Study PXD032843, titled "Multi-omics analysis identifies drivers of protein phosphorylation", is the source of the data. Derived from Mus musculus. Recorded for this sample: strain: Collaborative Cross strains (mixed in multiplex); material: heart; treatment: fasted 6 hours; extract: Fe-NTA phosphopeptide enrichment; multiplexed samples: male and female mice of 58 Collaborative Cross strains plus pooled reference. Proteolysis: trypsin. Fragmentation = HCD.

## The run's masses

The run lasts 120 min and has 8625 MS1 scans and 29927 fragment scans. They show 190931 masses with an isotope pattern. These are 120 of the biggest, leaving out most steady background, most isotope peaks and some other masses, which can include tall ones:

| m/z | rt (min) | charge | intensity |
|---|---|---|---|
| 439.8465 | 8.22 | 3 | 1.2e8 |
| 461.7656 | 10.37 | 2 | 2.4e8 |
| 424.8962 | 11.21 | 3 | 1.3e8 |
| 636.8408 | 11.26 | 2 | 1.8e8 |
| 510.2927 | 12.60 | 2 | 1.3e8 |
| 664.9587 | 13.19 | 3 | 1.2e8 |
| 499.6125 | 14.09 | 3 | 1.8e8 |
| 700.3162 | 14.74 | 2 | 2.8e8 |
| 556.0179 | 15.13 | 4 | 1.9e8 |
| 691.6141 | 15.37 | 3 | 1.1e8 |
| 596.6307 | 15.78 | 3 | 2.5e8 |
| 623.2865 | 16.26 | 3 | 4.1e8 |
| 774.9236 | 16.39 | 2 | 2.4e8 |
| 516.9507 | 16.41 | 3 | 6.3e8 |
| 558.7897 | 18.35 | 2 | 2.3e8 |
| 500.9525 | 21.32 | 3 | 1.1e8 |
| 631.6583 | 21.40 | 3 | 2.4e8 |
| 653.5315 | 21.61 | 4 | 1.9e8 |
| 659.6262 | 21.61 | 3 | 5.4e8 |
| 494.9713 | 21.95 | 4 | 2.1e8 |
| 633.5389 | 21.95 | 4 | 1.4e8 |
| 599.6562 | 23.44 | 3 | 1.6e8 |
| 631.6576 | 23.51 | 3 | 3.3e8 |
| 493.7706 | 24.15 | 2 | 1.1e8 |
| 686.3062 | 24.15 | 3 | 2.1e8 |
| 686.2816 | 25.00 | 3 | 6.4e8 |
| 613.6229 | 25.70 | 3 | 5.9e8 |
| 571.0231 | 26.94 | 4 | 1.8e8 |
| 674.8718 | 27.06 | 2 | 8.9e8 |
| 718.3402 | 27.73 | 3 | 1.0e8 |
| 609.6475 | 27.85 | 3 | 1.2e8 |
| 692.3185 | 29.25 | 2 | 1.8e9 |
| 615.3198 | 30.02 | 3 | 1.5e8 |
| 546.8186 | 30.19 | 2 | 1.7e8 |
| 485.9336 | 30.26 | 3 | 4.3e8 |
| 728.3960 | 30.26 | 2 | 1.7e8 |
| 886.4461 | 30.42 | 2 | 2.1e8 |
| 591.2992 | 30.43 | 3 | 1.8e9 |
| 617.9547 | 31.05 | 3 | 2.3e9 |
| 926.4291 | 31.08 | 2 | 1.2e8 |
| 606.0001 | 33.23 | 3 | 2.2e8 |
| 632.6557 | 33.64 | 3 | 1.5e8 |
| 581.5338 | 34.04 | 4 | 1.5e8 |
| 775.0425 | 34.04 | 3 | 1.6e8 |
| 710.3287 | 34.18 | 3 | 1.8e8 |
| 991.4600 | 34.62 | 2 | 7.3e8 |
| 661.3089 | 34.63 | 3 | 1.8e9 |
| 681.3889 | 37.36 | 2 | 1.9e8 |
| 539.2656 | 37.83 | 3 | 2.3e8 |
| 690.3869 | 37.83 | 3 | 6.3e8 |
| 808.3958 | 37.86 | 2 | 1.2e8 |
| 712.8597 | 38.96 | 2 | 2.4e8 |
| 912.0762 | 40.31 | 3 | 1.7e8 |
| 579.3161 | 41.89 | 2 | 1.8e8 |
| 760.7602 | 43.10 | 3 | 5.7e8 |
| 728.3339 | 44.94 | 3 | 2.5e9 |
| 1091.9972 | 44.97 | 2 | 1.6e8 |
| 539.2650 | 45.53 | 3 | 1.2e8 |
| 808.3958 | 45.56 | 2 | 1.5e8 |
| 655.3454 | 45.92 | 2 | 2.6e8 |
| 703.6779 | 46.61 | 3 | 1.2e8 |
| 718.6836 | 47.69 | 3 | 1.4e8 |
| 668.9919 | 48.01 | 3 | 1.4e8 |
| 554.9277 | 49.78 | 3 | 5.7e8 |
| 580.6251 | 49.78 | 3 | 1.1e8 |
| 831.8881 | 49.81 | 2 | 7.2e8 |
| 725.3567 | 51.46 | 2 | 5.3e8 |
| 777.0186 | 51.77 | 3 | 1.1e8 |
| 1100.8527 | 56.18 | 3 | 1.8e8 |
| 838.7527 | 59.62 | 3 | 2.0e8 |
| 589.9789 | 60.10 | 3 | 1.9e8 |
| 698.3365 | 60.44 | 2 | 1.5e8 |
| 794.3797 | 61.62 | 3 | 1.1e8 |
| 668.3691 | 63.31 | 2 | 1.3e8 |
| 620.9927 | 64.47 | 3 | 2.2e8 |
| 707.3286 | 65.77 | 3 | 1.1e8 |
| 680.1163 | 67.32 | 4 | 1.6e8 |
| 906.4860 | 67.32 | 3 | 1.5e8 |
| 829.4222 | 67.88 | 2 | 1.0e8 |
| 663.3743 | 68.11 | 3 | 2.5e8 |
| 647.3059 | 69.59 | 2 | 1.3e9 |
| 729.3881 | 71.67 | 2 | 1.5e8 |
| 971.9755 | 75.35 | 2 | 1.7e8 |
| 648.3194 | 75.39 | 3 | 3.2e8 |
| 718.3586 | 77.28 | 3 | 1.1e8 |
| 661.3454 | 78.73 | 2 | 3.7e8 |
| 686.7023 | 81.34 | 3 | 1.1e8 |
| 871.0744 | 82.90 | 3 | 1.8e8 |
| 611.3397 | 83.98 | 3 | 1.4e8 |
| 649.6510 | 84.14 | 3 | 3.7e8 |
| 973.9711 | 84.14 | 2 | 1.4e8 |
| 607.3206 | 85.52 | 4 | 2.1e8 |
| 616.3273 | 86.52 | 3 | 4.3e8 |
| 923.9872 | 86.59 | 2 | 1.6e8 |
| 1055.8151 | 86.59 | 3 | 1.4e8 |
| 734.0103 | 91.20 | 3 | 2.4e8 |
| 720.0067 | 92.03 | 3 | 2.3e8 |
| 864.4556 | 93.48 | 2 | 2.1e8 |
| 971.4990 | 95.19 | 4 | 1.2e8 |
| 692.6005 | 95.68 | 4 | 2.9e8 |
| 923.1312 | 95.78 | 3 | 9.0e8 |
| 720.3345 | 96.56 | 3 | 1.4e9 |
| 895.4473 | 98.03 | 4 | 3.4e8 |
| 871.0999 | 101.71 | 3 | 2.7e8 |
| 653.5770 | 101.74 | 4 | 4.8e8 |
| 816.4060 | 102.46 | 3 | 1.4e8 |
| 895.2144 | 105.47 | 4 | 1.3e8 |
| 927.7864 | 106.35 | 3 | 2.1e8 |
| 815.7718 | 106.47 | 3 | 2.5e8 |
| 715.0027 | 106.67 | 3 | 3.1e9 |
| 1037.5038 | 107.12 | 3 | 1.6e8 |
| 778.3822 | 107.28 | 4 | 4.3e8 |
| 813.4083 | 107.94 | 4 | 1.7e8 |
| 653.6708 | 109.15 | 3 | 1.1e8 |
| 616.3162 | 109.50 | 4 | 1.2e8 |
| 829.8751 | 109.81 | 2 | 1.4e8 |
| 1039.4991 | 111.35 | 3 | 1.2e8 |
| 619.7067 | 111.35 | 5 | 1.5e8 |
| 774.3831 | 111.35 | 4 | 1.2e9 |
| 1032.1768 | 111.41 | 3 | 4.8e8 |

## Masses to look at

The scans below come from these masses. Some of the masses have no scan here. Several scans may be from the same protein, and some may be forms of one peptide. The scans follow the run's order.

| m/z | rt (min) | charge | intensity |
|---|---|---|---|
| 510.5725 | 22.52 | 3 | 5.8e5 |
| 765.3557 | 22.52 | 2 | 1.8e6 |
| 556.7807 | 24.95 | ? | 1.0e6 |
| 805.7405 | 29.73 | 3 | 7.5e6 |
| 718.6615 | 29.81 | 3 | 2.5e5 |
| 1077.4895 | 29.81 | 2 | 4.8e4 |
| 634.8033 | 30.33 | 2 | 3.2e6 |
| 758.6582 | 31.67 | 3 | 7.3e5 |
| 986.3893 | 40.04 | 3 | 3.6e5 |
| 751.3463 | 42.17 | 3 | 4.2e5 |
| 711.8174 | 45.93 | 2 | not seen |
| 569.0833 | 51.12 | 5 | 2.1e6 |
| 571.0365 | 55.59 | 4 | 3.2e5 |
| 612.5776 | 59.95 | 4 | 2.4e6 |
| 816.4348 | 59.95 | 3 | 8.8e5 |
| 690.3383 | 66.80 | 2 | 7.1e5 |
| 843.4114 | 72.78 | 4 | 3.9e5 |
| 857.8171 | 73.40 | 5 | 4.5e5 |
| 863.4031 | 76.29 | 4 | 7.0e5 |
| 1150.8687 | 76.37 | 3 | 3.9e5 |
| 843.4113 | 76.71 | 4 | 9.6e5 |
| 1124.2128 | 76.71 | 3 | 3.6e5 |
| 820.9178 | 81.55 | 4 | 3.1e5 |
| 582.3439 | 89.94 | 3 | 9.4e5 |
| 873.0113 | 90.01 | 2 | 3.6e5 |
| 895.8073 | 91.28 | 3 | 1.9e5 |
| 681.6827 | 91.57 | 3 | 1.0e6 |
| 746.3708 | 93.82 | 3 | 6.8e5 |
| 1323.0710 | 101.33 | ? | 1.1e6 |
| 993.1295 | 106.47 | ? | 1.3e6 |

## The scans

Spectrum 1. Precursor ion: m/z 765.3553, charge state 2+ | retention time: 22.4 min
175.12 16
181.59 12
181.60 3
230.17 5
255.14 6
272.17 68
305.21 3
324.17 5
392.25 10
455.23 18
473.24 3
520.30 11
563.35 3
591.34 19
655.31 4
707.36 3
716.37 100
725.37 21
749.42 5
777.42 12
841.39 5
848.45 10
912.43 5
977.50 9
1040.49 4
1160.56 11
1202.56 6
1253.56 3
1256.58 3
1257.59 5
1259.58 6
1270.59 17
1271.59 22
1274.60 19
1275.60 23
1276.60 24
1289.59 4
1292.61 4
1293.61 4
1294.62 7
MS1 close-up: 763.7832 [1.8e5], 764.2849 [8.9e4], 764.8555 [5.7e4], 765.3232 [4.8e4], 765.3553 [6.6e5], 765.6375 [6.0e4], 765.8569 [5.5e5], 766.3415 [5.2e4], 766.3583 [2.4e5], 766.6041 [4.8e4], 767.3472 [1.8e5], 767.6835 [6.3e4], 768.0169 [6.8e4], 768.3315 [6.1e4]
Fragment assignments:
* 175.12 = y1 +R
* 272.17 = y2 +P
* 392.25 = b1 +[+304.2071]-S
* 520.30 = b2 +Q
* 591.34 = b3 +A
* 777.42 = b4 +W
* 848.45 = b5 +A
* 977.50 = b6 +E
* 255.14 = y2-NH3
* 455.23 = y5-H3PO4
* 655.31 = y7-H3PO4
* 841.39 = y8-H3PO4
* 912.43 = y9-H3PO4
* 1040.49 = y10-H3PO4
* 1160.56 = b9-H3PO4
* 563.35 = a3
* 749.42 = a4
* 716.37 = prec-H3PO4++
* 305.21 = intact tag
Peptide: [+304.2071]-SQAWAEGGS[+79.9663]PR
Posterior probability: 0.99
Protein: Junction-mediating and -regulatory protein (Jmy, Q9QXM1)

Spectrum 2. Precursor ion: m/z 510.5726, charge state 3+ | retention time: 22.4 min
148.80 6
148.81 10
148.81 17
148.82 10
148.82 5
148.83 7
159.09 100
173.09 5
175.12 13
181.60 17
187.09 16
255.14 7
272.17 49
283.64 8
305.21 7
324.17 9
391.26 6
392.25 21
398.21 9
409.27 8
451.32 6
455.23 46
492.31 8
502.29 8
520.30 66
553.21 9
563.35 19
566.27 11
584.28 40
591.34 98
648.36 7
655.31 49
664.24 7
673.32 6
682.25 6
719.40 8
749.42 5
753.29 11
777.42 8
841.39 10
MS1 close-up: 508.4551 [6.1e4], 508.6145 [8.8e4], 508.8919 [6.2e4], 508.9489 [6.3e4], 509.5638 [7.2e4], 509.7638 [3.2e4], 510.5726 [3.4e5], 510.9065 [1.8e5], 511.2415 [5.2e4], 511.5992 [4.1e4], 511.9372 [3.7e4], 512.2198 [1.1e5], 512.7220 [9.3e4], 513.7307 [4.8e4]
The same neutral mass as scan 1, in a different charge state and at about the same time. The peaks in common include scan 1's b1, b2, b3, b4, y1 and y2.
Fragment assignments:
* 175.12 = y1 +R
* 272.17 = y2 +P
* 553.21 = y5 +GGS[+79.9663]
* 682.25 = y6 +E
* 753.29 = y7 +A
* 392.25 = b1 +[+304.2071]-S
* 520.30 = b2 +Q
* 591.34 = b3 +A
* 777.42 = b4 +W
* 255.14 = y2-NH3
* 398.21 = y4-H3PO4
* 455.23 = y5-H3PO4
* 584.28 = y6-H3PO4
* 664.24 = y6-H2O
* 655.31 = y7-H3PO4
* 841.39 = y8-H3PO4
* 502.29 = b2-H2O
* 492.31 = a2
* 563.35 = a3
* 749.42 = a4
* 159.09 = immonium W
* 305.21 = intact tag
Peptide: [+304.2071]-SQAWAEGGS[+79.9663]PR
Posterior probability: 0.99
Protein: Junction-mediating and -regulatory protein (Jmy, Q9QXM1)

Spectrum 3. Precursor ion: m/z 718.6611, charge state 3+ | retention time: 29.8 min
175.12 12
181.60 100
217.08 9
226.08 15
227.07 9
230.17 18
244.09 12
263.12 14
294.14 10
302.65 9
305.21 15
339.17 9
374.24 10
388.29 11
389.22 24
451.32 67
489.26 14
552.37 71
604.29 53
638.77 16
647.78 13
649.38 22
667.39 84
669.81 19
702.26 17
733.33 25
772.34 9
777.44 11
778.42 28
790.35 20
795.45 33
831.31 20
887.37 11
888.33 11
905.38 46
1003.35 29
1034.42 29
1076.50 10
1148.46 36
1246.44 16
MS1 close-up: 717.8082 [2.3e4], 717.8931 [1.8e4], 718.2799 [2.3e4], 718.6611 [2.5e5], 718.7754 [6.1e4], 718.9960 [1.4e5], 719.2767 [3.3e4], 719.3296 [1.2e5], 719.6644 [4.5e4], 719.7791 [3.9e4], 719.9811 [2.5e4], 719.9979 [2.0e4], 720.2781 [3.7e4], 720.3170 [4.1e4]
Fragment assignments:
* 451.32 = y1 +K[+304.2071]
* 552.37 = y2 +T
* 667.39 = y3 +D
* 795.45 = y4 +Q
* 702.26 = b3 +[+304.2071]-S[+79.9663]DD
* 831.31 = b4 +E
* 888.33 = b5 +G
* 1003.35 = b6 +D
* 1246.44 = b8 +EN
* 649.38 = y3-H2O
* 777.44 = y4-H2O
* 778.42 = y4-NH3
* 389.22 = y4-H2O++
* 489.26 = b2-H3PO4
* 604.29 = b3-H3PO4
* 733.33 = b4-H3PO4
* 790.35 = b5-H3PO4
* 905.38 = b6-H3PO4
* 1034.42 = b7-H3PO4
* 1148.46 = b8-H3PO4
* 217.08 = int DT
* 226.08 = int EN-H2O
* 244.09 = int EN
* 305.21 = intact tag
Peptide: [+304.2071]-S[+79.9663]DDEGDENLQDTK[+304.2071]
Posterior probability: 0.99
Protein: Transcription factor 4 (Tcf4, Q60722)

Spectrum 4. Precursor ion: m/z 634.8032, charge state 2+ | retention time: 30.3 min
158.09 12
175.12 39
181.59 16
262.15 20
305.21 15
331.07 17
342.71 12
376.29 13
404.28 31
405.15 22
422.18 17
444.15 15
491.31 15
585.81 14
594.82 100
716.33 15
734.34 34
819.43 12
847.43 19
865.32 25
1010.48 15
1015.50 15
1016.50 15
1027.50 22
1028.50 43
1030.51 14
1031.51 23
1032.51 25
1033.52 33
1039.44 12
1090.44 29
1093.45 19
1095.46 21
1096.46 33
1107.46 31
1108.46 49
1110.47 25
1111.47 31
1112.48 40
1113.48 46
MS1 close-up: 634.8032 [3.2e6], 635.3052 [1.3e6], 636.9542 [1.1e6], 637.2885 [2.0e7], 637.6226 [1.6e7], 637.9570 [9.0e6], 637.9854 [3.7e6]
Fragment assignments:
* 175.12 = y1 +R
* 262.15 = y2 +S
* 422.18 = y3 +C[+57.0215]
* 865.32 = y6 +SY[+79.9663]I
* 404.28 = b1 +[+304.2071]-V
* 491.31 = b2 +S
* 734.34 = b3 +Y[+79.9663]
* 847.43 = b4 +I
* 158.09 = y1-NH3
* 405.15 = y3-NH3
* 716.33 = b3-H2O
* 376.29 = a1
* 819.43 = a4
* 585.81 = prec-H3PO4++
* 444.15 = int SY[+79.9663]I
* 305.21 = intact tag
Peptide: [+304.2071]-VSY[+79.9663]IC[+57.0215]SR
Posterior probability: 0.99
Protein: Glycogen synthase kinase-3 beta (Gsk3b, Q9WV60) (or a close relative)

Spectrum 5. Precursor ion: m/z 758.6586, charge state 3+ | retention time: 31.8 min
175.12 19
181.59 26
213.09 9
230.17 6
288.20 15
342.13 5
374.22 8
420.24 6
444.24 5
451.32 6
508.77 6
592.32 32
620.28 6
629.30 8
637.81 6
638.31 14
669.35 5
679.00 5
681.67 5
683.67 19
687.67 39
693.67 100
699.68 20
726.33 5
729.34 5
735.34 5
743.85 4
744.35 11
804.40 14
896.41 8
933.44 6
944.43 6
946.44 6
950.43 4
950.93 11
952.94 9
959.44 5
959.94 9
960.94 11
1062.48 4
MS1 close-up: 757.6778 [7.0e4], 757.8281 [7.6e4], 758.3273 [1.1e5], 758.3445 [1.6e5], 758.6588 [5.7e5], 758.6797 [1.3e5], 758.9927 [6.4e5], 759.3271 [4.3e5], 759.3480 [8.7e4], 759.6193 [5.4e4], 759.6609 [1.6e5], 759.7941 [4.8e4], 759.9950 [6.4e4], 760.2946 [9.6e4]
Fragment assignments:
* 175.12 = y1 +R
* 288.20 = y2 +I
* 592.32 = b3 +[+304.2071]-TGE
* 804.40 = b5 +PD
* 933.44 = b6 +E
* 1062.48 = b7 +E
* 374.22 = y6-H3PO4++
Peptide: [+304.2071]-TGEPDEEEGT[+79.9663]FRSS[+79.9663]IR
Posterior probability: 0.40
Other contenders: [+304.2071]-TGEPDEEEGTFRS[+79.9663]S[+79.9663]IR (0.30); [+304.2071]-TGEPDEEEGT[+79.9663]FRS[+79.9663]SIR (0.20)
Protein: Phospholemman (Fxyd1, Q9Z239)

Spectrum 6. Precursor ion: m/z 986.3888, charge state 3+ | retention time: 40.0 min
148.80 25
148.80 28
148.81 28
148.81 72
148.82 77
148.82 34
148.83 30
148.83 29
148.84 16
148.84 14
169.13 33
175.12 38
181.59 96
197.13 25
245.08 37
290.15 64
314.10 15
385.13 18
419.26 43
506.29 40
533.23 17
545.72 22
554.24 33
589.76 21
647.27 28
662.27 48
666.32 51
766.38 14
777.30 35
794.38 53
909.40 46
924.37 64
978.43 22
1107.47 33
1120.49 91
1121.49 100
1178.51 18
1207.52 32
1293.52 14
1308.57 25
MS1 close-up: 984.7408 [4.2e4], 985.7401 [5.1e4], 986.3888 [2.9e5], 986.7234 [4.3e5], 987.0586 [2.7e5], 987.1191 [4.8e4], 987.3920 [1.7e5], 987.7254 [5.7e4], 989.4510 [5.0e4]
Fragment assignments:
* 175.12 = y1 +R
* 290.15 = y2 +D
* 533.23 = y4 +QD
* 662.27 = y5 +E
* 777.30 = y6 +D
* 924.37 = y7 +F
* 1120.49 = y9 +PV
* 1207.52 = y10 +S
* 1308.57 = y11 +T
* 419.26 = b1 +[+304.2071]-N
* 506.29 = b2 +S
* 666.32 = b3 +C[+57.0215]
* 794.38 = b4 +Q
* 909.40 = b5 +D
* 978.43 = b6-H3PO4
* 1107.47 = b7-H3PO4
* 1178.51 = b8-H3PO4
* 1293.52 = b9-H3PO4
* 766.38 = a4
* 169.13 = int PV-CO
* 197.13 = int PV
* 245.08 = int DE
* 1121.49 = y9 isotope
Peptide: [+304.2071]-NSC[+57.0215]QDS[+79.9663]EADEETSPVFDEQDDR
Posterior probability: 0.99
Protein: Poly(ADP-ribose) glycohydrolase (Parg, O88622)

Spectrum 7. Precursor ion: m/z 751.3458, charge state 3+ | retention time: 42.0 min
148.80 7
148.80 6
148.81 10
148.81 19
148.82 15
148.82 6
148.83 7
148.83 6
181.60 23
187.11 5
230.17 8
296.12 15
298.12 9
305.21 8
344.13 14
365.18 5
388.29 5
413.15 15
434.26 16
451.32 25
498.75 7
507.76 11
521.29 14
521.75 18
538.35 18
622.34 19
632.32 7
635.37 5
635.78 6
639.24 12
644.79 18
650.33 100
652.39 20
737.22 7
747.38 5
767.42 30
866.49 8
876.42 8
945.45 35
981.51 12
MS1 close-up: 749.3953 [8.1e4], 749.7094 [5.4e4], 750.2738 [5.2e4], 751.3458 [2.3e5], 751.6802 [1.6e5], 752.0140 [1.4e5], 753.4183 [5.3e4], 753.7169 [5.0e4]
Fragment assignments:
* 451.32 = y1 +K[+304.2071]
* 538.35 = y2 +S
* 652.39 = y3 +N
* 767.42 = y4 +D
* 866.49 = y5 +V
* 981.51 = y6 +D
* 434.26 = b1 +[+304.2071]-E
* 521.29 = b2 +S
* 650.33 = b3 +E
* 747.38 = b4 +P
* 876.42 = b5 +E
* 635.37 = y3-NH3
* 632.32 = b3-H2O
* 945.45 = b6-H3PO4
* 622.34 = a3
* 344.13 = int PMD
* 737.22 = int PES[+79.9663]PMD
* 305.21 = intact tag
Peptide: [+304.2071]-ESEPES[+79.9663]PMDVDNSK[+304.2071]
Posterior probability: 0.99
Protein: Poly(ADP-ribose) glycohydrolase (Parg, O88622)

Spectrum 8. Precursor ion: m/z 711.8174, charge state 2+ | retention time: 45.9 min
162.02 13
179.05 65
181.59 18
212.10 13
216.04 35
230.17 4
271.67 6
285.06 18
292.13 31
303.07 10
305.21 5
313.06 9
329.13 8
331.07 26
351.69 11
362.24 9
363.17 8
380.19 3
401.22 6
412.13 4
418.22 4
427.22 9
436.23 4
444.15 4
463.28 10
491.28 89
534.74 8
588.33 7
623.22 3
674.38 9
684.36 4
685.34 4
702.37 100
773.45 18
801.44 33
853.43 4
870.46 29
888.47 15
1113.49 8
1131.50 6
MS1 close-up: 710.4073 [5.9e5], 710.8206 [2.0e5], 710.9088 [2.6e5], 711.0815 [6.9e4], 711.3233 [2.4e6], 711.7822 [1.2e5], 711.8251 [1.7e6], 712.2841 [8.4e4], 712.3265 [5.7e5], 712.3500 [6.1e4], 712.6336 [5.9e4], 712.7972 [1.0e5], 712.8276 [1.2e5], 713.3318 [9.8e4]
Fragment assignments:
* 179.05 = y1 +C[+57.0215]
* 292.13 = y2 +I
* 362.24 = b1 +[+304.2071]-G
* 491.28 = b2 +E
* 588.33 = b3 +P
* 702.37 = b4 +N
* 801.44 = b5 +V
* 888.47 = b6 +S
* 1131.50 = b7 +Y[+79.9663]
* 684.36 = b4-H2O
* 685.34 = b4-NH3
* 870.46 = b6-H2O
* 1113.49 = b7-H2O
* 463.28 = a2
* 674.38 = a4
* 773.45 = a5
* 212.10 = int PN
* 303.07 = int SY[+79.9663]-CO
* 313.06 = int SY[+79.9663]-H2O
* 331.07 = int SY[+79.9663]
* 444.15 = int SY[+79.9663]I
* 216.04 = immonium Y(ph)
* 305.21 = intact tag
Peptide: [+304.2071]-GEPNVSY[+79.9663]IC[+57.0215]
Posterior probability: 0.95
Protein: Glycogen synthase kinase-3 beta (Gsk3b, Q9WV60) (or a close relative)

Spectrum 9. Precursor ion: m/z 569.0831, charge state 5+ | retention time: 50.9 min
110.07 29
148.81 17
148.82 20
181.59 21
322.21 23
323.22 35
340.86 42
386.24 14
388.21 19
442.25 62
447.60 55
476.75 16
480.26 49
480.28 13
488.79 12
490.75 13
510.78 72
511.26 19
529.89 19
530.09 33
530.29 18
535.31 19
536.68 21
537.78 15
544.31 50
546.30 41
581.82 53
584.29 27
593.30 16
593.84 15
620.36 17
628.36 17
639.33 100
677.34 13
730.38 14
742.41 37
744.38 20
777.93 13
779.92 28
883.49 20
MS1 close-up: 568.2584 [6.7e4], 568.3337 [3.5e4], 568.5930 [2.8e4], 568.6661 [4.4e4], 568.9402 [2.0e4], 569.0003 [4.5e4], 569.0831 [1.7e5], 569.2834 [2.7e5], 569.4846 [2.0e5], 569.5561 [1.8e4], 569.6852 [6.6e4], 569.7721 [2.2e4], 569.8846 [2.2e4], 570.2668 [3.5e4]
Fragment assignments: none made
Peptide: unidentified

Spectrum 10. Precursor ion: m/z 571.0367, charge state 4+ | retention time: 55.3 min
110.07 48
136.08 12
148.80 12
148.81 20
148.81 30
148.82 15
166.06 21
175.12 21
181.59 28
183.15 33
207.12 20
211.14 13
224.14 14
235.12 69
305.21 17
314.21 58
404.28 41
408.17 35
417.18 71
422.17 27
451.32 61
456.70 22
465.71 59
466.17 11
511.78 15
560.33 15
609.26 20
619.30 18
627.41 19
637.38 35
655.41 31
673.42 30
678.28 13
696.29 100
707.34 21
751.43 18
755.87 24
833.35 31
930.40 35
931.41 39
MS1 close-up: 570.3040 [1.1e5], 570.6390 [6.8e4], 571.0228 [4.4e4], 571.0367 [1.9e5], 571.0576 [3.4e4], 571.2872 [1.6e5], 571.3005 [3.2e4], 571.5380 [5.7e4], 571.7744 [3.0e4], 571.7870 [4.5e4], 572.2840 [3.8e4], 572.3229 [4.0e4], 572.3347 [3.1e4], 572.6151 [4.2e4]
Fragment assignments:
* 451.32 = y1 +K[+304.2071]
* 637.38 = y3 +GE
* 751.43 = y4 +N
* 707.34 = y9++
* 755.87 = y10++ +P
* 404.28 = b1 +[+304.2071]-V
* 560.33 = b3-H3PO4
* 673.42 = b4-H3PO4
* 511.78 = b7-H3PO4++
* 110.07 = immonium H
* 305.21 = intact tag
Peptide: [+304.2071]-VSS[+79.9663]IPHDLC[+57.0215]HNGEK[+304.2071]
Posterior probability: 0.55
Other contenders: [+304.2071]-VS[+79.9663]SIPHDLC[+57.0215]HNGEK[+304.2071] (0.45)
Protein: Stromal interaction molecule 2 (Stim2, P83093)

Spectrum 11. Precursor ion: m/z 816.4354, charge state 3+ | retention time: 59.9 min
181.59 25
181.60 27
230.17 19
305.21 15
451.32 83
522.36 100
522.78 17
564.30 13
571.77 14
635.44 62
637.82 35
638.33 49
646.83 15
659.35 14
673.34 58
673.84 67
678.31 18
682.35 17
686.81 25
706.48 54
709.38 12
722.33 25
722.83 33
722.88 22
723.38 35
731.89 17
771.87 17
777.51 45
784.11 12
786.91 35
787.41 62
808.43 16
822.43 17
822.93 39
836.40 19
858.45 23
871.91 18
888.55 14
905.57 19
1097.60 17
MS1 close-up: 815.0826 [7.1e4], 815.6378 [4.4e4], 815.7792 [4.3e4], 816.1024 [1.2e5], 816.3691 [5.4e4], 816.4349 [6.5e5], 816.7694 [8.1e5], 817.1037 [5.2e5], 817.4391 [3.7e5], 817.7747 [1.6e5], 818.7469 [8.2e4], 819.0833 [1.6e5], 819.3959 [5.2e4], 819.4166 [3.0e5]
Fragment assignments:
* 451.32 = y1 +K[+304.2071]
* 522.36 = y2 +A
* 635.44 = y3 +L
* 706.48 = y4 +A
* 777.51 = y5 +A
* 905.57 = y6 +Q
* 571.77 = b6++
* 686.81 = b8++ +TE
* 722.33 = b9++ +A
* 771.87 = b10++ +V
* 888.55 = y6-NH3
* 808.43 = b4-H3PO4
* 522.78 = b6-H3PO4++
* 637.82 = b8-H3PO4++
* 673.34 = b9-H3PO4++
* 722.88 = b10-H3PO4++
* 786.91 = b11-H3PO4++
* 822.43 = b12-H3PO4++
* 305.21 = intact tag
* 638.33 = b8-H3PO4++ isotope
* 673.84 = b9-H3PO4++ isotope
* 722.83 = b9++ isotope
* 723.38 = b10-H3PO4++ isotope
* 787.41 = b11-H3PO4++ isotope
Peptide: [+304.2071]-YRS[+79.9663]DVHTEAVQAALAK[+304.2071]
Posterior probability: 0.99
Protein: Disco interacting protein 2 homolog C (Dip2c, E9PWR4)

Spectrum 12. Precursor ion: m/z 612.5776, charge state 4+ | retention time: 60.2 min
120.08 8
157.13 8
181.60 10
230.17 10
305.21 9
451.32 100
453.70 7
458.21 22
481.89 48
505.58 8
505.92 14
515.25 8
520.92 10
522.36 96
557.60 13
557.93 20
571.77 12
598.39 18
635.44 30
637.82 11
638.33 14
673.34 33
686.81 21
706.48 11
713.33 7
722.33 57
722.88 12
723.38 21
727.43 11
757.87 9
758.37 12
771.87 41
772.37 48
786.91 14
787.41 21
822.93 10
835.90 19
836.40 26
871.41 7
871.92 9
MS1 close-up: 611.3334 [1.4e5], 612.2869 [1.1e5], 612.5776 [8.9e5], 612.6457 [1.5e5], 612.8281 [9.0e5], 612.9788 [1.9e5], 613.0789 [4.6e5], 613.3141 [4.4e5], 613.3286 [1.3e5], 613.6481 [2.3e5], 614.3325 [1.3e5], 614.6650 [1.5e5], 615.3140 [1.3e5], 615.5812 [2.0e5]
The same neutral mass as scan 11, at another charge and at about the same time. Recurring here: that scan's b6++, b8++, b9++, b10++, y1, y2, y3 and y4.
Fragment assignments:
* 451.32 = y1 +K[+304.2071]
* 522.36 = y2 +A
* 635.44 = y3 +L
* 706.48 = y4 +A
* 453.70 = b4++
* 571.77 = b6++ +VH
* 686.81 = b8++ +TE
* 458.21 = b8+++
* 722.33 = b9++ +A
* 481.89 = b9+++
* 771.87 = b10++ +V
* 835.90 = b11++ +Q
* 557.60 = b11+++
* 871.41 = b12++ +A
* 637.82 = b8-H3PO4++
* 673.34 = b9-H3PO4++
* 713.33 = b9-H2O++
* 722.88 = b10-H3PO4++
* 786.91 = b11-H3PO4++
* 305.21 = intact tag
* 557.93 = b11+++ isotope
* 638.33 = b8-H3PO4++ isotope
* 723.38 = b10-H3PO4++ isotope
* 772.37 = b10++ isotope
* 787.41 = b11-H3PO4++ isotope
* 836.40 = b11++ isotope
* 871.92 = b12++ isotope
Peptide: [+304.2071]-YRS[+79.9663]DVHTEAVQAALAK[+304.2071]
Posterior probability: 0.98
Protein: Disco interacting protein 2 homolog C (Dip2c, E9PWR4)

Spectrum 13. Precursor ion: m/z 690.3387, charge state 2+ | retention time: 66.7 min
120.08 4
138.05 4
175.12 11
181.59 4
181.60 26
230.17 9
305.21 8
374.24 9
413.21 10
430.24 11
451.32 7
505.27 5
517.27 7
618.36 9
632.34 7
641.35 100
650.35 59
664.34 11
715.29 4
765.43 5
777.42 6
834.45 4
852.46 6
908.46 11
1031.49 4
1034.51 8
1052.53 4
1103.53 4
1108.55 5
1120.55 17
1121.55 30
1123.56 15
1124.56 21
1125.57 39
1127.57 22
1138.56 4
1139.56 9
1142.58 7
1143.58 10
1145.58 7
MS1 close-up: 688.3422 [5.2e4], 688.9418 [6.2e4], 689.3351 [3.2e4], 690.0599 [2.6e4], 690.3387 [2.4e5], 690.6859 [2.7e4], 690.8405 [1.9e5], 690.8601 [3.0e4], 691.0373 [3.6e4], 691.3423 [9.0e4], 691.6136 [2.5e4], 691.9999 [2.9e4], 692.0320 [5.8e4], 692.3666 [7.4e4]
Fragment assignments:
* 175.12 = y1 +R
* 430.24 = y4 +PAS
* 517.27 = y5 +S
* 664.34 = y6 +F
* 777.42 = y7 +I
* 908.46 = y8 +M
* 413.21 = y4-NH3
* 505.27 = b2-H3PO4
* 618.36 = b3-H3PO4
* 765.43 = b4-H3PO4
* 852.46 = b5-H3PO4
* 641.35 = prec-H3PO4++
* 120.08 = immonium F
* 305.21 = intact tag
Peptide: [+304.2071]-S[+79.9663]MIFSPASR
Posterior probability: 0.99
Protein: Stromal interaction molecule 2 (Stim2, P83093)

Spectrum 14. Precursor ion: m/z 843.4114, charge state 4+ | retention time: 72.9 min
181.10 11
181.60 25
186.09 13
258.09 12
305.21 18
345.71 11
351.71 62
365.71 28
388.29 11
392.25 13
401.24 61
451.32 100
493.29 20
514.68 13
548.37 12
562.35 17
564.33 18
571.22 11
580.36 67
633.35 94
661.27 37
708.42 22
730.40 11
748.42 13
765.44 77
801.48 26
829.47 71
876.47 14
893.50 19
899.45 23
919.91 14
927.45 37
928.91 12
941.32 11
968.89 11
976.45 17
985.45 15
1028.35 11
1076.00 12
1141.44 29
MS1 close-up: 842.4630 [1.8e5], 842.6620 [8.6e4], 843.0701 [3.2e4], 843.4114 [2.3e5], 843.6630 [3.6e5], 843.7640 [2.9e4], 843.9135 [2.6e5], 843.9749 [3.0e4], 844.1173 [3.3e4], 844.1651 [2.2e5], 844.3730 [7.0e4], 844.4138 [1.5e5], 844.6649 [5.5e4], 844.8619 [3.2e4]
Fragment assignments:
* 451.32 = y1 +K[+304.2071]
* 580.36 = y2 +E
* 708.42 = y3 +Q
* 765.44 = y4 +G
* 893.50 = y5 +Q
* 392.25 = b1 +[+304.2071]-S
* 493.29 = b2 +T
* 564.33 = b3 +A
* 927.45 = b6 +S[+79.9663]PV
* 562.35 = y2-H2O
* 345.71 = y3-H2O++
* 748.42 = y4-NH3
* 876.47 = y5-NH3
* 633.35 = b4-H3PO4
* 730.40 = b5-H3PO4
* 829.47 = b6-H3PO4
* 928.91 = b14-H3PO4++
* 968.89 = b14-H2O++
* 985.45 = b15-H3PO4++
* 899.45 = a6
* 186.09 = int QG
* 258.09 = int PC[+57.0215]
* 305.21 = intact tag
Peptide: [+304.2071]-STAS[+79.9663]PVPC[+57.0215]EEQC[+57.0215]HSLPTVLQGQEK[+304.2071]
Posterior probability: 0.99
Protein: Junction-mediating and -regulatory protein (Jmy, Q9QXM1)

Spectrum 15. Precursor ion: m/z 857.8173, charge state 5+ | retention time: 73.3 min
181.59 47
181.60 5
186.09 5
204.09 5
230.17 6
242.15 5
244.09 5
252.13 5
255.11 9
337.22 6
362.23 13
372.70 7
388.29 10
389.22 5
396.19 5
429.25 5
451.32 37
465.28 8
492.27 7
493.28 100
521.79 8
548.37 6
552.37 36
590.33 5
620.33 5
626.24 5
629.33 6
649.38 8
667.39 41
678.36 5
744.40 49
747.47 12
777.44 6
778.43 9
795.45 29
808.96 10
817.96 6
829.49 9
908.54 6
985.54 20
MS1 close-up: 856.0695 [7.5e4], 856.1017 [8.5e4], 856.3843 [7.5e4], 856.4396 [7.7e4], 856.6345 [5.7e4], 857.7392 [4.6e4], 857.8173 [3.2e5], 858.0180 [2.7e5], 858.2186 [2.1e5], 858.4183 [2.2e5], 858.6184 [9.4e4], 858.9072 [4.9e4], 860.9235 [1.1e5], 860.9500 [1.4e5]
Fragment assignments:
* 451.32 = y1 +K[+304.2071]
* 552.37 = y2 +T
* 667.39 = y3 +D
* 795.45 = y4 +Q
* 908.54 = y5 +L
* 362.23 = b1 +[+304.2071]-G
* 493.28 = b2 +M
* 590.33 = b3 +P
* 744.40 = b5 +PG
* 985.54 = b7 +LQ
* 649.38 = y3-H2O
* 777.44 = y4-H2O
* 778.43 = y4-NH3
* 389.22 = y4-H2O++
* 465.28 = a2
* 186.09 = int QG
* 242.15 = int LQ
* 244.09 = int EN
* 252.13 = int PPG
Peptide: [+304.2071]-GMPPGLQGQS[+79.9663]VSSGSSEIK[+304.2071]SDDEGDENLQDTK[+304.2071]
Posterior probability: 0.15
Other contenders: [+304.2071]-GMPPGLQGQSVSSGSSEIK[+304.2071]S[+79.9663]DDEGDENLQDTK[+304.2071] (0.15); [+304.2071]-GMPPGLQGQSVSS[+79.9663]GSSEIK[+304.2071]SDDEGDENLQDTK[+304.2071] (0.15); [+304.2071]-GMPPGLQGQSVS[+79.9663]SGSSEIK[+304.2071]SDDEGDENLQDTK[+304.2071] (0.15); another sequence or form (0.40)
Protein: Transcription factor 4 (Tcf4, Q60722), if the peptide is right

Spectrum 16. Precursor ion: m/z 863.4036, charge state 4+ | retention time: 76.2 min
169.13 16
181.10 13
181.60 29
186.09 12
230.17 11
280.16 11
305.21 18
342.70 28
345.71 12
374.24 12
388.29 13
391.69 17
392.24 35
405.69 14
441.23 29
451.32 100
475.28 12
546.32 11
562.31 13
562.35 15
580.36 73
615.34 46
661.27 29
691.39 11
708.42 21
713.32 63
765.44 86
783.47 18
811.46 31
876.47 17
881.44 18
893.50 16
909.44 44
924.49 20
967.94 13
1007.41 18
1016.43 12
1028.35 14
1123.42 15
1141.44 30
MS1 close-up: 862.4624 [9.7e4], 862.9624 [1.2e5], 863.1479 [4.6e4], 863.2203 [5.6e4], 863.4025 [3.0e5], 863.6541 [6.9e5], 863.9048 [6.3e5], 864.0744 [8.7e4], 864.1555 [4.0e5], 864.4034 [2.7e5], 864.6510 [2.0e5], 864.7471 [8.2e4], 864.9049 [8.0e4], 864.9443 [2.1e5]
Against scan 14, this peptide measures about 79.97 Da heavier. The peaks in common include that scan's y1, y2, y3, y4 and y5. Shifted by that mass: that scan's b6 to 1007.41.
Fragment assignments:
* 451.32 = y1 +K[+304.2071]
* 580.36 = y2 +E
* 708.42 = y3 +Q
* 765.44 = y4 +G
* 893.50 = y5 +Q
* 1007.41 = b6
* 562.35 = y2-H2O
* 691.39 = y3-NH3
* 345.71 = y3-H2O++
* 876.47 = y5-NH3
* 475.28 = b2-H3PO4
* 546.32 = b3-H3PO4
* 713.32 = b4-H3PO4
* 909.44 = b6-H3PO4
* 186.09 = int QG
* 305.21 = intact tag
Peptide: [+304.2071]-S[+79.9663]TAS[+79.9663]PVPC[+57.0215]EEQC[+57.0215]HSLPTVLQGQEK[+304.2071]
Posterior probability: 0.65
Other contenders: [+304.2071]-ST[+79.9663]AS[+79.9663]PVPC[+57.0215]EEQC[+57.0215]HSLPTVLQGQEK[+304.2071] (0.25)
Protein: Junction-mediating and -regulatory protein (Jmy, Q9QXM1)

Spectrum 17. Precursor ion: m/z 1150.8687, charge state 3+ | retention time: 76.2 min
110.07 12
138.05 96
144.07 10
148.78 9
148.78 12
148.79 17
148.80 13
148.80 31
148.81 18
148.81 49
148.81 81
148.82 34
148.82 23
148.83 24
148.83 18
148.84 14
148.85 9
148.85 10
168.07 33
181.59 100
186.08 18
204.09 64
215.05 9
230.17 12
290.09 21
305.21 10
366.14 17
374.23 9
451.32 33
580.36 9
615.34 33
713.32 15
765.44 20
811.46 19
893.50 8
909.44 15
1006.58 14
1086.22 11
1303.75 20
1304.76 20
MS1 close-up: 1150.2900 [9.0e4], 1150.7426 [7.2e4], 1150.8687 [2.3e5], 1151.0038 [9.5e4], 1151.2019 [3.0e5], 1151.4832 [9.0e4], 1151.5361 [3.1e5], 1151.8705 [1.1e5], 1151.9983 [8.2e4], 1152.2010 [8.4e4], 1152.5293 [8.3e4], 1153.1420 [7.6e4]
Compared with scan 14, this peptide measures about 79.97 Da heavier. Recurring here: that scan's y1, y2, y4 and y5.
Fragment assignments:
* 451.32 = y1 +K[+304.2071]
* 580.36 = y2 +E
* 765.44 = y4 +GQ
* 893.50 = y5 +Q
* 1006.58 = y6 +L
* 1303.75 = y9 +PTV
* 713.32 = b4-H3PO4
* 909.44 = b6-H3PO4
* 110.07 = immonium H
* 305.21 = intact tag
* 1304.76 = y9 isotope
Peptide: [+304.2071]-S[+79.9663]TAS[+79.9663]PVPC[+57.0215]EEQC[+57.0215]HSLPTVLQGQEK[+304.2071]
Posterior probability: 0.70
Other contenders: [+304.2071]-ST[+79.9663]AS[+79.9663]PVPC[+57.0215]EEQC[+57.0215]HSLPTVLQGQEK[+304.2071] (0.10); [+304.2071]-S[+79.9663]T[+79.9663]ASPVPC[+57.0215]EEQC[+57.0215]HSLPTVLQGQEK[+304.2071] (0.05)
Protein: Junction-mediating and -regulatory protein (Jmy, Q9QXM1)

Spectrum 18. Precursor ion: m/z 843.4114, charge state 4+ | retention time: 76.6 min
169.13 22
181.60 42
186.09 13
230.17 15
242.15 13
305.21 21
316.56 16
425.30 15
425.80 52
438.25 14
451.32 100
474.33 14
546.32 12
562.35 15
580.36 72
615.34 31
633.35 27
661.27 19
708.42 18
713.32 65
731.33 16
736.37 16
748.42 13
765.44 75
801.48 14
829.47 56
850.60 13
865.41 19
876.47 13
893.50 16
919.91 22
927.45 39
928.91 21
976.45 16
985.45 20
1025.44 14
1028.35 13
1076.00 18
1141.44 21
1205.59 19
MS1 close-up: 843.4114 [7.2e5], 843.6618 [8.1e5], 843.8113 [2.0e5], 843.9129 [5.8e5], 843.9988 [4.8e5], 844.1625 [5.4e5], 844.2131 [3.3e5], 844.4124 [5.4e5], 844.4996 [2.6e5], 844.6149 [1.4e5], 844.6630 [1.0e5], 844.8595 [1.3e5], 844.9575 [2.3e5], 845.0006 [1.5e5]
Fragment assignments:
* 451.32 = y1 +K[+304.2071]
* 580.36 = y2 +E
* 708.42 = y3 +Q
* 765.44 = y4 +G
* 893.50 = y5 +Q
* 731.33 = b4
* 927.45 = b6 +PV
* 562.35 = y2-H2O
* 748.42 = y4-NH3
* 876.47 = y5-NH3
* 438.25 = y5-H2O++
* 546.32 = b3-H3PO4
* 633.35 = b4-H3PO4
* 713.32 = b4-H2O
* 829.47 = b6-H3PO4
* 928.91 = b14-H3PO4++
* 985.45 = b15-H3PO4++
* 1025.44 = b15-H2O++
* 186.09 = int QG
* 242.15 = int LQ
* 305.21 = intact tag
Peptide: [+304.2071]-S[+79.9663]TASPVPC[+57.0215]EEQC[+57.0215]HSLPTVLQGQEK[+304.2071]
Posterior probability: 0.50
Other contenders: [+304.2071]-ST[+79.9663]ASPVPC[+57.0215]EEQC[+57.0215]HSLPTVLQGQEK[+304.2071] (0.40)
Protein: Junction-mediating and -regulatory protein (Jmy, Q9QXM1)

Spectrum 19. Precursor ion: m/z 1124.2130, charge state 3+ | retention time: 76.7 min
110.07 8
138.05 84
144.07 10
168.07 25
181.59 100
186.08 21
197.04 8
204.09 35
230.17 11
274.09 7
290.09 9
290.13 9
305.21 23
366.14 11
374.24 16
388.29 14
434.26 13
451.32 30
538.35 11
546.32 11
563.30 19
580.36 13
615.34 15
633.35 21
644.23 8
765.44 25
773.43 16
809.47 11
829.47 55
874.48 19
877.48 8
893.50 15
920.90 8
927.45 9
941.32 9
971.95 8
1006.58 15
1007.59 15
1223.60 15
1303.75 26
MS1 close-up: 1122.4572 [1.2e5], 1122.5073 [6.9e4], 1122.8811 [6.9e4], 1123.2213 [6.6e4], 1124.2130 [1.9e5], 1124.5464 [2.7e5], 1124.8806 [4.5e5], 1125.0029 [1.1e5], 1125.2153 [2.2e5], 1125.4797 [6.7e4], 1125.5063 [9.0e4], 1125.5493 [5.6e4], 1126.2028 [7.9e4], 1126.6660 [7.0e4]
The same neutral mass as scan 14, at another charge, but 4 min later. A modification may sit on another residue here, which would move the fragments between the two sites. The peaks in common include that scan's b6, y1, y2, y4 and y5.
Fragment assignments:
* 451.32 = y1 +K[+304.2071]
* 580.36 = y2 +E
* 765.44 = y4 +GQ
* 893.50 = y5 +Q
* 1006.58 = y6 +L
* 1303.75 = y9 +PTV
* 927.45 = b6
* 546.32 = b3-H3PO4
* 633.35 = b4-H3PO4
* 829.47 = b6-H3PO4
* 644.23 = int PC[+57.0215]EEQ
* 110.07 = immonium H
* 305.21 = intact tag
* 1007.59 = y6 isotope
Peptide: [+304.2071]-S[+79.9663]TASPVPC[+57.0215]EEQC[+57.0215]HSLPTVLQGQEK[+304.2071]
Posterior probability: 0.65
Other contenders: [+304.2071]-STAS[+79.9663]PVPC[+57.0215]EEQC[+57.0215]HSLPTVLQGQEK[+304.2071] (0.20); [+304.2071]-ST[+79.9663]ASPVPC[+57.0215]EEQC[+57.0215]HSLPTVLQGQEK[+304.2071] (0.05)
Protein: Junction-mediating and -regulatory protein (Jmy, Q9QXM1)

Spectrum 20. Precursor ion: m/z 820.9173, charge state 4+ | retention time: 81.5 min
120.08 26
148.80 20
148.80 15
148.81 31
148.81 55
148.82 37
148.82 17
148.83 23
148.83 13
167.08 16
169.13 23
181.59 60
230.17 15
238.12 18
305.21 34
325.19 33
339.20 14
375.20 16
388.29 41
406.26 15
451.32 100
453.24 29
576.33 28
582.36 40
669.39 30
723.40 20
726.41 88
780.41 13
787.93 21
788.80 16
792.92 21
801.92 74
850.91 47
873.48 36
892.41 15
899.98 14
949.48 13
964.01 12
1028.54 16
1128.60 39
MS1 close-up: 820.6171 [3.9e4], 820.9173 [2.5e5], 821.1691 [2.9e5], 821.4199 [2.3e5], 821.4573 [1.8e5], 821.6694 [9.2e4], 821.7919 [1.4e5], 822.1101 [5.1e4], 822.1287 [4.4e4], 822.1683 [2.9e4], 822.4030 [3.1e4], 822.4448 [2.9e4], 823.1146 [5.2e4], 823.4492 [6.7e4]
Fragment assignments:
* 451.32 = y1 +K[+304.2071]
* 582.36 = y2 +M
* 669.39 = y3 +S
* 726.41 = y4 +G
* 873.48 = y5 +F
* 1128.60 = y8 +PSA
* 406.26 = b1 +[+304.2071]-T
* 892.41 = b5
* 850.91 = b9++
* 576.33 = b3-H3PO4
* 723.40 = b4-H3PO4
* 801.92 = b9-H3PO4++
* 899.98 = b11-H3PO4++
* 964.01 = b12-H3PO4++
* 325.19 = int PVQ
* 453.24 = int PVQQ
* 120.08 = immonium F
* 305.21 = intact tag
Peptide: [+304.2071]-TTS[+79.9663]FAESC[+57.0215]K[+304.2071]PVQQPSAFGSMK[+304.2071]
Posterior probability: 0.65
Other contenders: [+304.2071]-TT[+79.9663]SFAESC[+57.0215]K[+304.2071]PVQQPSAFGSMK[+304.2071] (0.30)
Protein: Glycogen synthase kinase-3 beta (Gsk3b, Q9WV60)

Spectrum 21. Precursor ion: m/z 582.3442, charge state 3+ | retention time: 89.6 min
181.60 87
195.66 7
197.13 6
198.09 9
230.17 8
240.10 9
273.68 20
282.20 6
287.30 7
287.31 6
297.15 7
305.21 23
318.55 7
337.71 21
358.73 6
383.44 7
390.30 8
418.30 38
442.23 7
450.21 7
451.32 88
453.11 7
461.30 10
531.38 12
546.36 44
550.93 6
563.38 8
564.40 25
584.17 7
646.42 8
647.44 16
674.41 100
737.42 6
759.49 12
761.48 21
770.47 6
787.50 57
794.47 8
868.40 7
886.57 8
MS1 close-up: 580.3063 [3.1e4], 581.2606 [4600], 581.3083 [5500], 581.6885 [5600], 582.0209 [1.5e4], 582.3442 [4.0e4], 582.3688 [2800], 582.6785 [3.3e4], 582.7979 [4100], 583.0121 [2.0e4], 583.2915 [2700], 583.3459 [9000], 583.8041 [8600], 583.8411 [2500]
Fragment assignments:
* 451.32 = y1 +K[+304.2071]
* 564.40 = y2 +L
* 418.30 = b1 +[+304.2071]-I
* 546.36 = b2 +Q
* 674.41 = b3 +Q
* 787.50 = b4 +L
* 886.57 = b5 +V
* 647.44 = y3-H3PO4
* 761.48 = y4-H3PO4
* 770.47 = b4-NH3
* 390.30 = a1
* 646.42 = a3
* 305.21 = intact tag
Peptide: [+304.2071]-IQQLVNT[+79.9663]LK[+304.2071]
Posterior probability: 0.99
Protein: Disco interacting protein 2 homolog C (Dip2c, E9PWR4)

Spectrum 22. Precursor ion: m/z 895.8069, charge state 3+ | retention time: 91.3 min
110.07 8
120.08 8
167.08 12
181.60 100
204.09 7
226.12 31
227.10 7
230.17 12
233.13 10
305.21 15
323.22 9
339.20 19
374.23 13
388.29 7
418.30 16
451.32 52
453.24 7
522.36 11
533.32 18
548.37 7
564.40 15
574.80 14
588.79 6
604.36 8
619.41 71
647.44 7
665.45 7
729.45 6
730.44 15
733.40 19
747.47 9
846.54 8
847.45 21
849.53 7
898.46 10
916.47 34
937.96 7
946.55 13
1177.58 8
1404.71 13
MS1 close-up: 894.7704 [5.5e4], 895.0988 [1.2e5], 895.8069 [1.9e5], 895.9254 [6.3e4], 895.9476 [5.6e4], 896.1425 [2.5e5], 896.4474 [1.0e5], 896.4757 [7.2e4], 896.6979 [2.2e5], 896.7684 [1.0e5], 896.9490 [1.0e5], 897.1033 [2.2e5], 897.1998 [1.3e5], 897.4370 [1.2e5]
Fragment assignments:
* 451.32 = y1 +K[+304.2071]
* 522.36 = y2 +A
* 619.41 = y3 +P
* 747.47 = y4 +Q
* 374.23 = y4++
* 846.54 = y5 +V
* 418.30 = b1 +[+304.2071]-I
* 533.32 = b2 +D
* 604.36 = b3 +A
* 733.40 = b4 +E
* 847.45 = b5 +N
* 729.45 = y4-H2O
* 730.44 = y4-NH3
* 916.47 = b6-H3PO4
* 226.12 = int PQ
* 339.20 = int PQL
* 453.24 = int LNPQ
* 305.21 = intact tag
Peptide: [+304.2071]-IDAENS[+79.9663]PYLNPQLVQPAK[+304.2071]
Posterior probability: 0.99
Protein: Estrogen-related receptor gamma (Esrrg, P62509)

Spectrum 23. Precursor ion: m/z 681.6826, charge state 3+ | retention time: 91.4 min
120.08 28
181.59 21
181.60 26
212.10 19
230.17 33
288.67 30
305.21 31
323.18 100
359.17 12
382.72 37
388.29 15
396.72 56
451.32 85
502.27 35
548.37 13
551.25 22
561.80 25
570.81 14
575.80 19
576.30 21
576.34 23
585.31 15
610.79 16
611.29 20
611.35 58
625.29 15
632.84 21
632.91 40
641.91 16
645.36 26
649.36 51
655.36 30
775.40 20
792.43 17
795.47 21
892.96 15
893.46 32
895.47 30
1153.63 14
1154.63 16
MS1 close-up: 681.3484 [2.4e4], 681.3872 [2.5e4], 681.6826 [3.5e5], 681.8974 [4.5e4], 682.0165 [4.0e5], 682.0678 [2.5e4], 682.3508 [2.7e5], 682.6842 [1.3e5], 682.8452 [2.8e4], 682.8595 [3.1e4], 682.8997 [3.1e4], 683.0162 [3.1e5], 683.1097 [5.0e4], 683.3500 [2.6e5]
Fragment assignments:
* 451.32 = y1 +K[+304.2071]
* 611.35 = y2 +C[+57.0215]
* 795.47 = y4 +LA
* 1153.63 = y7 +PNF
* 576.34 = b2 +[+304.2071]-RD
* 288.67 = b2++
* 551.25 = b6++
* 645.36 = b3-H3PO4
* 323.18 = b3-H3PO4++
* 792.43 = b4-H3PO4
* 396.72 = b4-H3PO4++
* 502.27 = b6-H3PO4++
* 575.80 = b7-H3PO4++
* 212.10 = int PN
* 359.17 = int FPN
* 120.08 = immonium F
* 305.21 = intact tag
* 576.30 = b7-H3PO4++ isotope
* 1154.63 = y7 isotope
Peptide: [+304.2071]-RDS[+79.9663]FPNFLAC[+57.0215]K[+304.2071]
Posterior probability: 0.99
Protein: NADH dehydrogenase [ubiquinone] 1 beta subcomplex subunit 7 (Ndufb7, Q9CR61)

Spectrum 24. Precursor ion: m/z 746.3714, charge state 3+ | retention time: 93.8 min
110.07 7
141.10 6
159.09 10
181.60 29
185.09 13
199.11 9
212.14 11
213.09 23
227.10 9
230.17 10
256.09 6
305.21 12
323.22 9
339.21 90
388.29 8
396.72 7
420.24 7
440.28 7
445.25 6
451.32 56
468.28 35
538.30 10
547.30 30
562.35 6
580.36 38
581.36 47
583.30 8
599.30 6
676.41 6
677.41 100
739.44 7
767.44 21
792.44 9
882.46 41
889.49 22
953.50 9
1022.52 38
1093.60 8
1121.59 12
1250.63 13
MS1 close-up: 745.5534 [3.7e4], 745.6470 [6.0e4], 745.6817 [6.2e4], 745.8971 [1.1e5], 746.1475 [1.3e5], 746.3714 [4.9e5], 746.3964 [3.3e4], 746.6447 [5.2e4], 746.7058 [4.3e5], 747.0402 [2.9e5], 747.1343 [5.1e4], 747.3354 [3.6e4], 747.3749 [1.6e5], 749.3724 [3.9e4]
Fragment assignments:
* 451.32 = y1 +K[+304.2071]
* 580.36 = y2 +E
* 677.41 = y3 +P
* 339.21 = y3++
* 792.44 = y4 +D
* 396.72 = y4++
* 889.49 = y5 +P
* 445.25 = y5++
* 468.28 = b1 +[+304.2071]-Y
* 581.36 = b2 +L
* 767.44 = b3 +W
* 882.46 = b4 +D
* 953.50 = b5 +A
* 562.35 = y2-H2O
* 1022.52 = b6-H3PO4
* 1121.59 = b7-H3PO4
* 1250.63 = b8-H3PO4
* 440.28 = a1
* 739.44 = a3
* 185.09 = int PD-CO
* 199.11 = int EP-CO
* 213.09 = int PD
* 227.10 = int EP
* 159.09 = immonium W
* 305.21 = intact tag
Peptide: [+304.2071]-YLWDAS[+79.9663]VEPDPEK[+304.2071]
Posterior probability: 0.99
Protein: NADH dehydrogenase [ubiquinone] 1 beta subcomplex subunit 7 (Ndufb7, Q9CR61)

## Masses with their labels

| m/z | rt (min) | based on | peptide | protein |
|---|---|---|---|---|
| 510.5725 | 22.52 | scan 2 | [+304.2071]-SQAWAEGGS[+79.9663]PR | Jmy |
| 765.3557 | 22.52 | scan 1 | [+304.2071]-SQAWAEGGS[+79.9663]PR | Jmy |
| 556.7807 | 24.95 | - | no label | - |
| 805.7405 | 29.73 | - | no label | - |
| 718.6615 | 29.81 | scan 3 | [+304.2071]-S[+79.9663]DDEGDENLQDTK[+304.2071] | Tcf4 |
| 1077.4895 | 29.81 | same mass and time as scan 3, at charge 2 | [+304.2071]-S[+79.9663]DDEGDENLQDTK[+304.2071] | Tcf4 |
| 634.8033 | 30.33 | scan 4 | [+304.2071]-VSY[+79.9663]IC[+57.0215]SR | Gsk3b (or a close relative) |
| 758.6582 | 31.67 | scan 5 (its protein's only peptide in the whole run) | [+304.2071]-TGEPDEEEGT[+79.9663]FRSS[+79.9663]IR (site uncertain) | Fxyd1 (rests on one peptide) |
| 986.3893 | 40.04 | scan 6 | [+304.2071]-NSC[+57.0215]QDS[+79.9663]EADEETSPVFDEQDDR | Parg |
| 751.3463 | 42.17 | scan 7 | [+304.2071]-ESEPES[+79.9663]PMDVDNSK[+304.2071] | Parg |
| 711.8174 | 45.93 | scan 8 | [+304.2071]-GEPNVSY[+79.9663]IC[+57.0215] | Gsk3b (or a close relative) |
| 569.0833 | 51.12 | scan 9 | no label | - |
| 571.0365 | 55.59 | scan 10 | [+304.2071]-VSS[+79.9663]IPHDLC[+57.0215]HNGEK[+304.2071] (site uncertain) | Stim2 |
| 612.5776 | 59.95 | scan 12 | [+304.2071]-YRS[+79.9663]DVHTEAVQAALAK[+304.2071] | Dip2c |
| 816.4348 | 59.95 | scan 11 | [+304.2071]-YRS[+79.9663]DVHTEAVQAALAK[+304.2071] | Dip2c |
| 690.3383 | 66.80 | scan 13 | [+304.2071]-S[+79.9663]MIFSPASR | Stim2 |
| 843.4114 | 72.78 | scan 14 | [+304.2071]-STAS[+79.9663]PVPC[+57.0215]EEQC[+57.0215]HSLPTVLQGQEK[+304.2071] | Jmy |
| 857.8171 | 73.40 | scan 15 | [+304.2071]-GMPPGLQGQS[+79.9663]VSSGSSEIK[+304.2071]SDDEGDENLQDTK[+304.2071] (only a guess) | Tcf4, if the peptide is right |
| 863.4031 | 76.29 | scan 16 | [+304.2071]-S[+79.9663]TAS[+79.9663]PVPC[+57.0215]EEQC[+57.0215]HSLPTVLQGQEK[+304.2071] (site uncertain) | Jmy |
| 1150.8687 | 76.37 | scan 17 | [+304.2071]-S[+79.9663]TAS[+79.9663]PVPC[+57.0215]EEQC[+57.0215]HSLPTVLQGQEK[+304.2071] (site uncertain) | Jmy |
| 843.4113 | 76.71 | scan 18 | [+304.2071]-S[+79.9663]TASPVPC[+57.0215]EEQC[+57.0215]HSLPTVLQGQEK[+304.2071] (site uncertain) | Jmy |
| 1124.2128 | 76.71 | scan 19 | [+304.2071]-S[+79.9663]TASPVPC[+57.0215]EEQC[+57.0215]HSLPTVLQGQEK[+304.2071] (site uncertain) | Jmy |
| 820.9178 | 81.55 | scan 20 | [+304.2071]-TTS[+79.9663]FAESC[+57.0215]K[+304.2071]PVQQPSAFGSMK[+304.2071] (site uncertain) | Gsk3b |
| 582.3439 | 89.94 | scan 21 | [+304.2071]-IQQLVNT[+79.9663]LK[+304.2071] | Dip2c |
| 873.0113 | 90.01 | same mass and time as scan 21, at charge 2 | [+304.2071]-IQQLVNT[+79.9663]LK[+304.2071] | Dip2c |
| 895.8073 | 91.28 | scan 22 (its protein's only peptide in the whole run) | [+304.2071]-IDAENS[+79.9663]PYLNPQLVQPAK[+304.2071] | Esrrg (rests on one peptide) |
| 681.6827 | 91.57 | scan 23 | [+304.2071]-RDS[+79.9663]FPNFLAC[+57.0215]K[+304.2071] | Ndufb7 |
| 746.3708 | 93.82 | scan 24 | [+304.2071]-YLWDAS[+79.9663]VEPDPEK[+304.2071] | Ndufb7 |
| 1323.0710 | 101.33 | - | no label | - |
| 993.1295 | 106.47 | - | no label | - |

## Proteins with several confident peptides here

- Scans 1, 2, 14, 16, 17, 18 and 19: 2 peptides of Junction-mediating and -regulatory protein (Jmy, Q9QXM1). These scans cover residues 100-110 and 701-724 of its 983 residues.
- Scans 4, 8 and 20: 3 peptides of Glycogen synthase kinase-3 beta (Gsk3b, Q9WV60). These scans cover residues 7-27 and 210-220 of its 420 residues. 2 of the peptides could also come from a close relative.
- Scans 6 and 7: 2 peptides of Poly(ADP-ribose) glycohydrolase (Parg, O88622). These scans cover residues 292-327 of its 969 residues.
- Scans 10 and 13: 2 peptides of Stromal interaction molecule 2 (Stim2, P83093). These scans cover residues 661-669 and 717-730 of its 746 residues.
- Scans 11, 12 and 21: 2 peptides of Disco interacting protein 2 homolog C (Dip2c, E9PWR4). These scans cover residues 87-102 and 258-266 of its 1557 residues.
- Scans 23 and 24: 2 peptides of NADH dehydrogenase [ubiquinone] 1 beta subcomplex subunit 7 (Ndufb7, Q9CR61). These scans cover residues 9-21 and 71-81 of its 137 residues.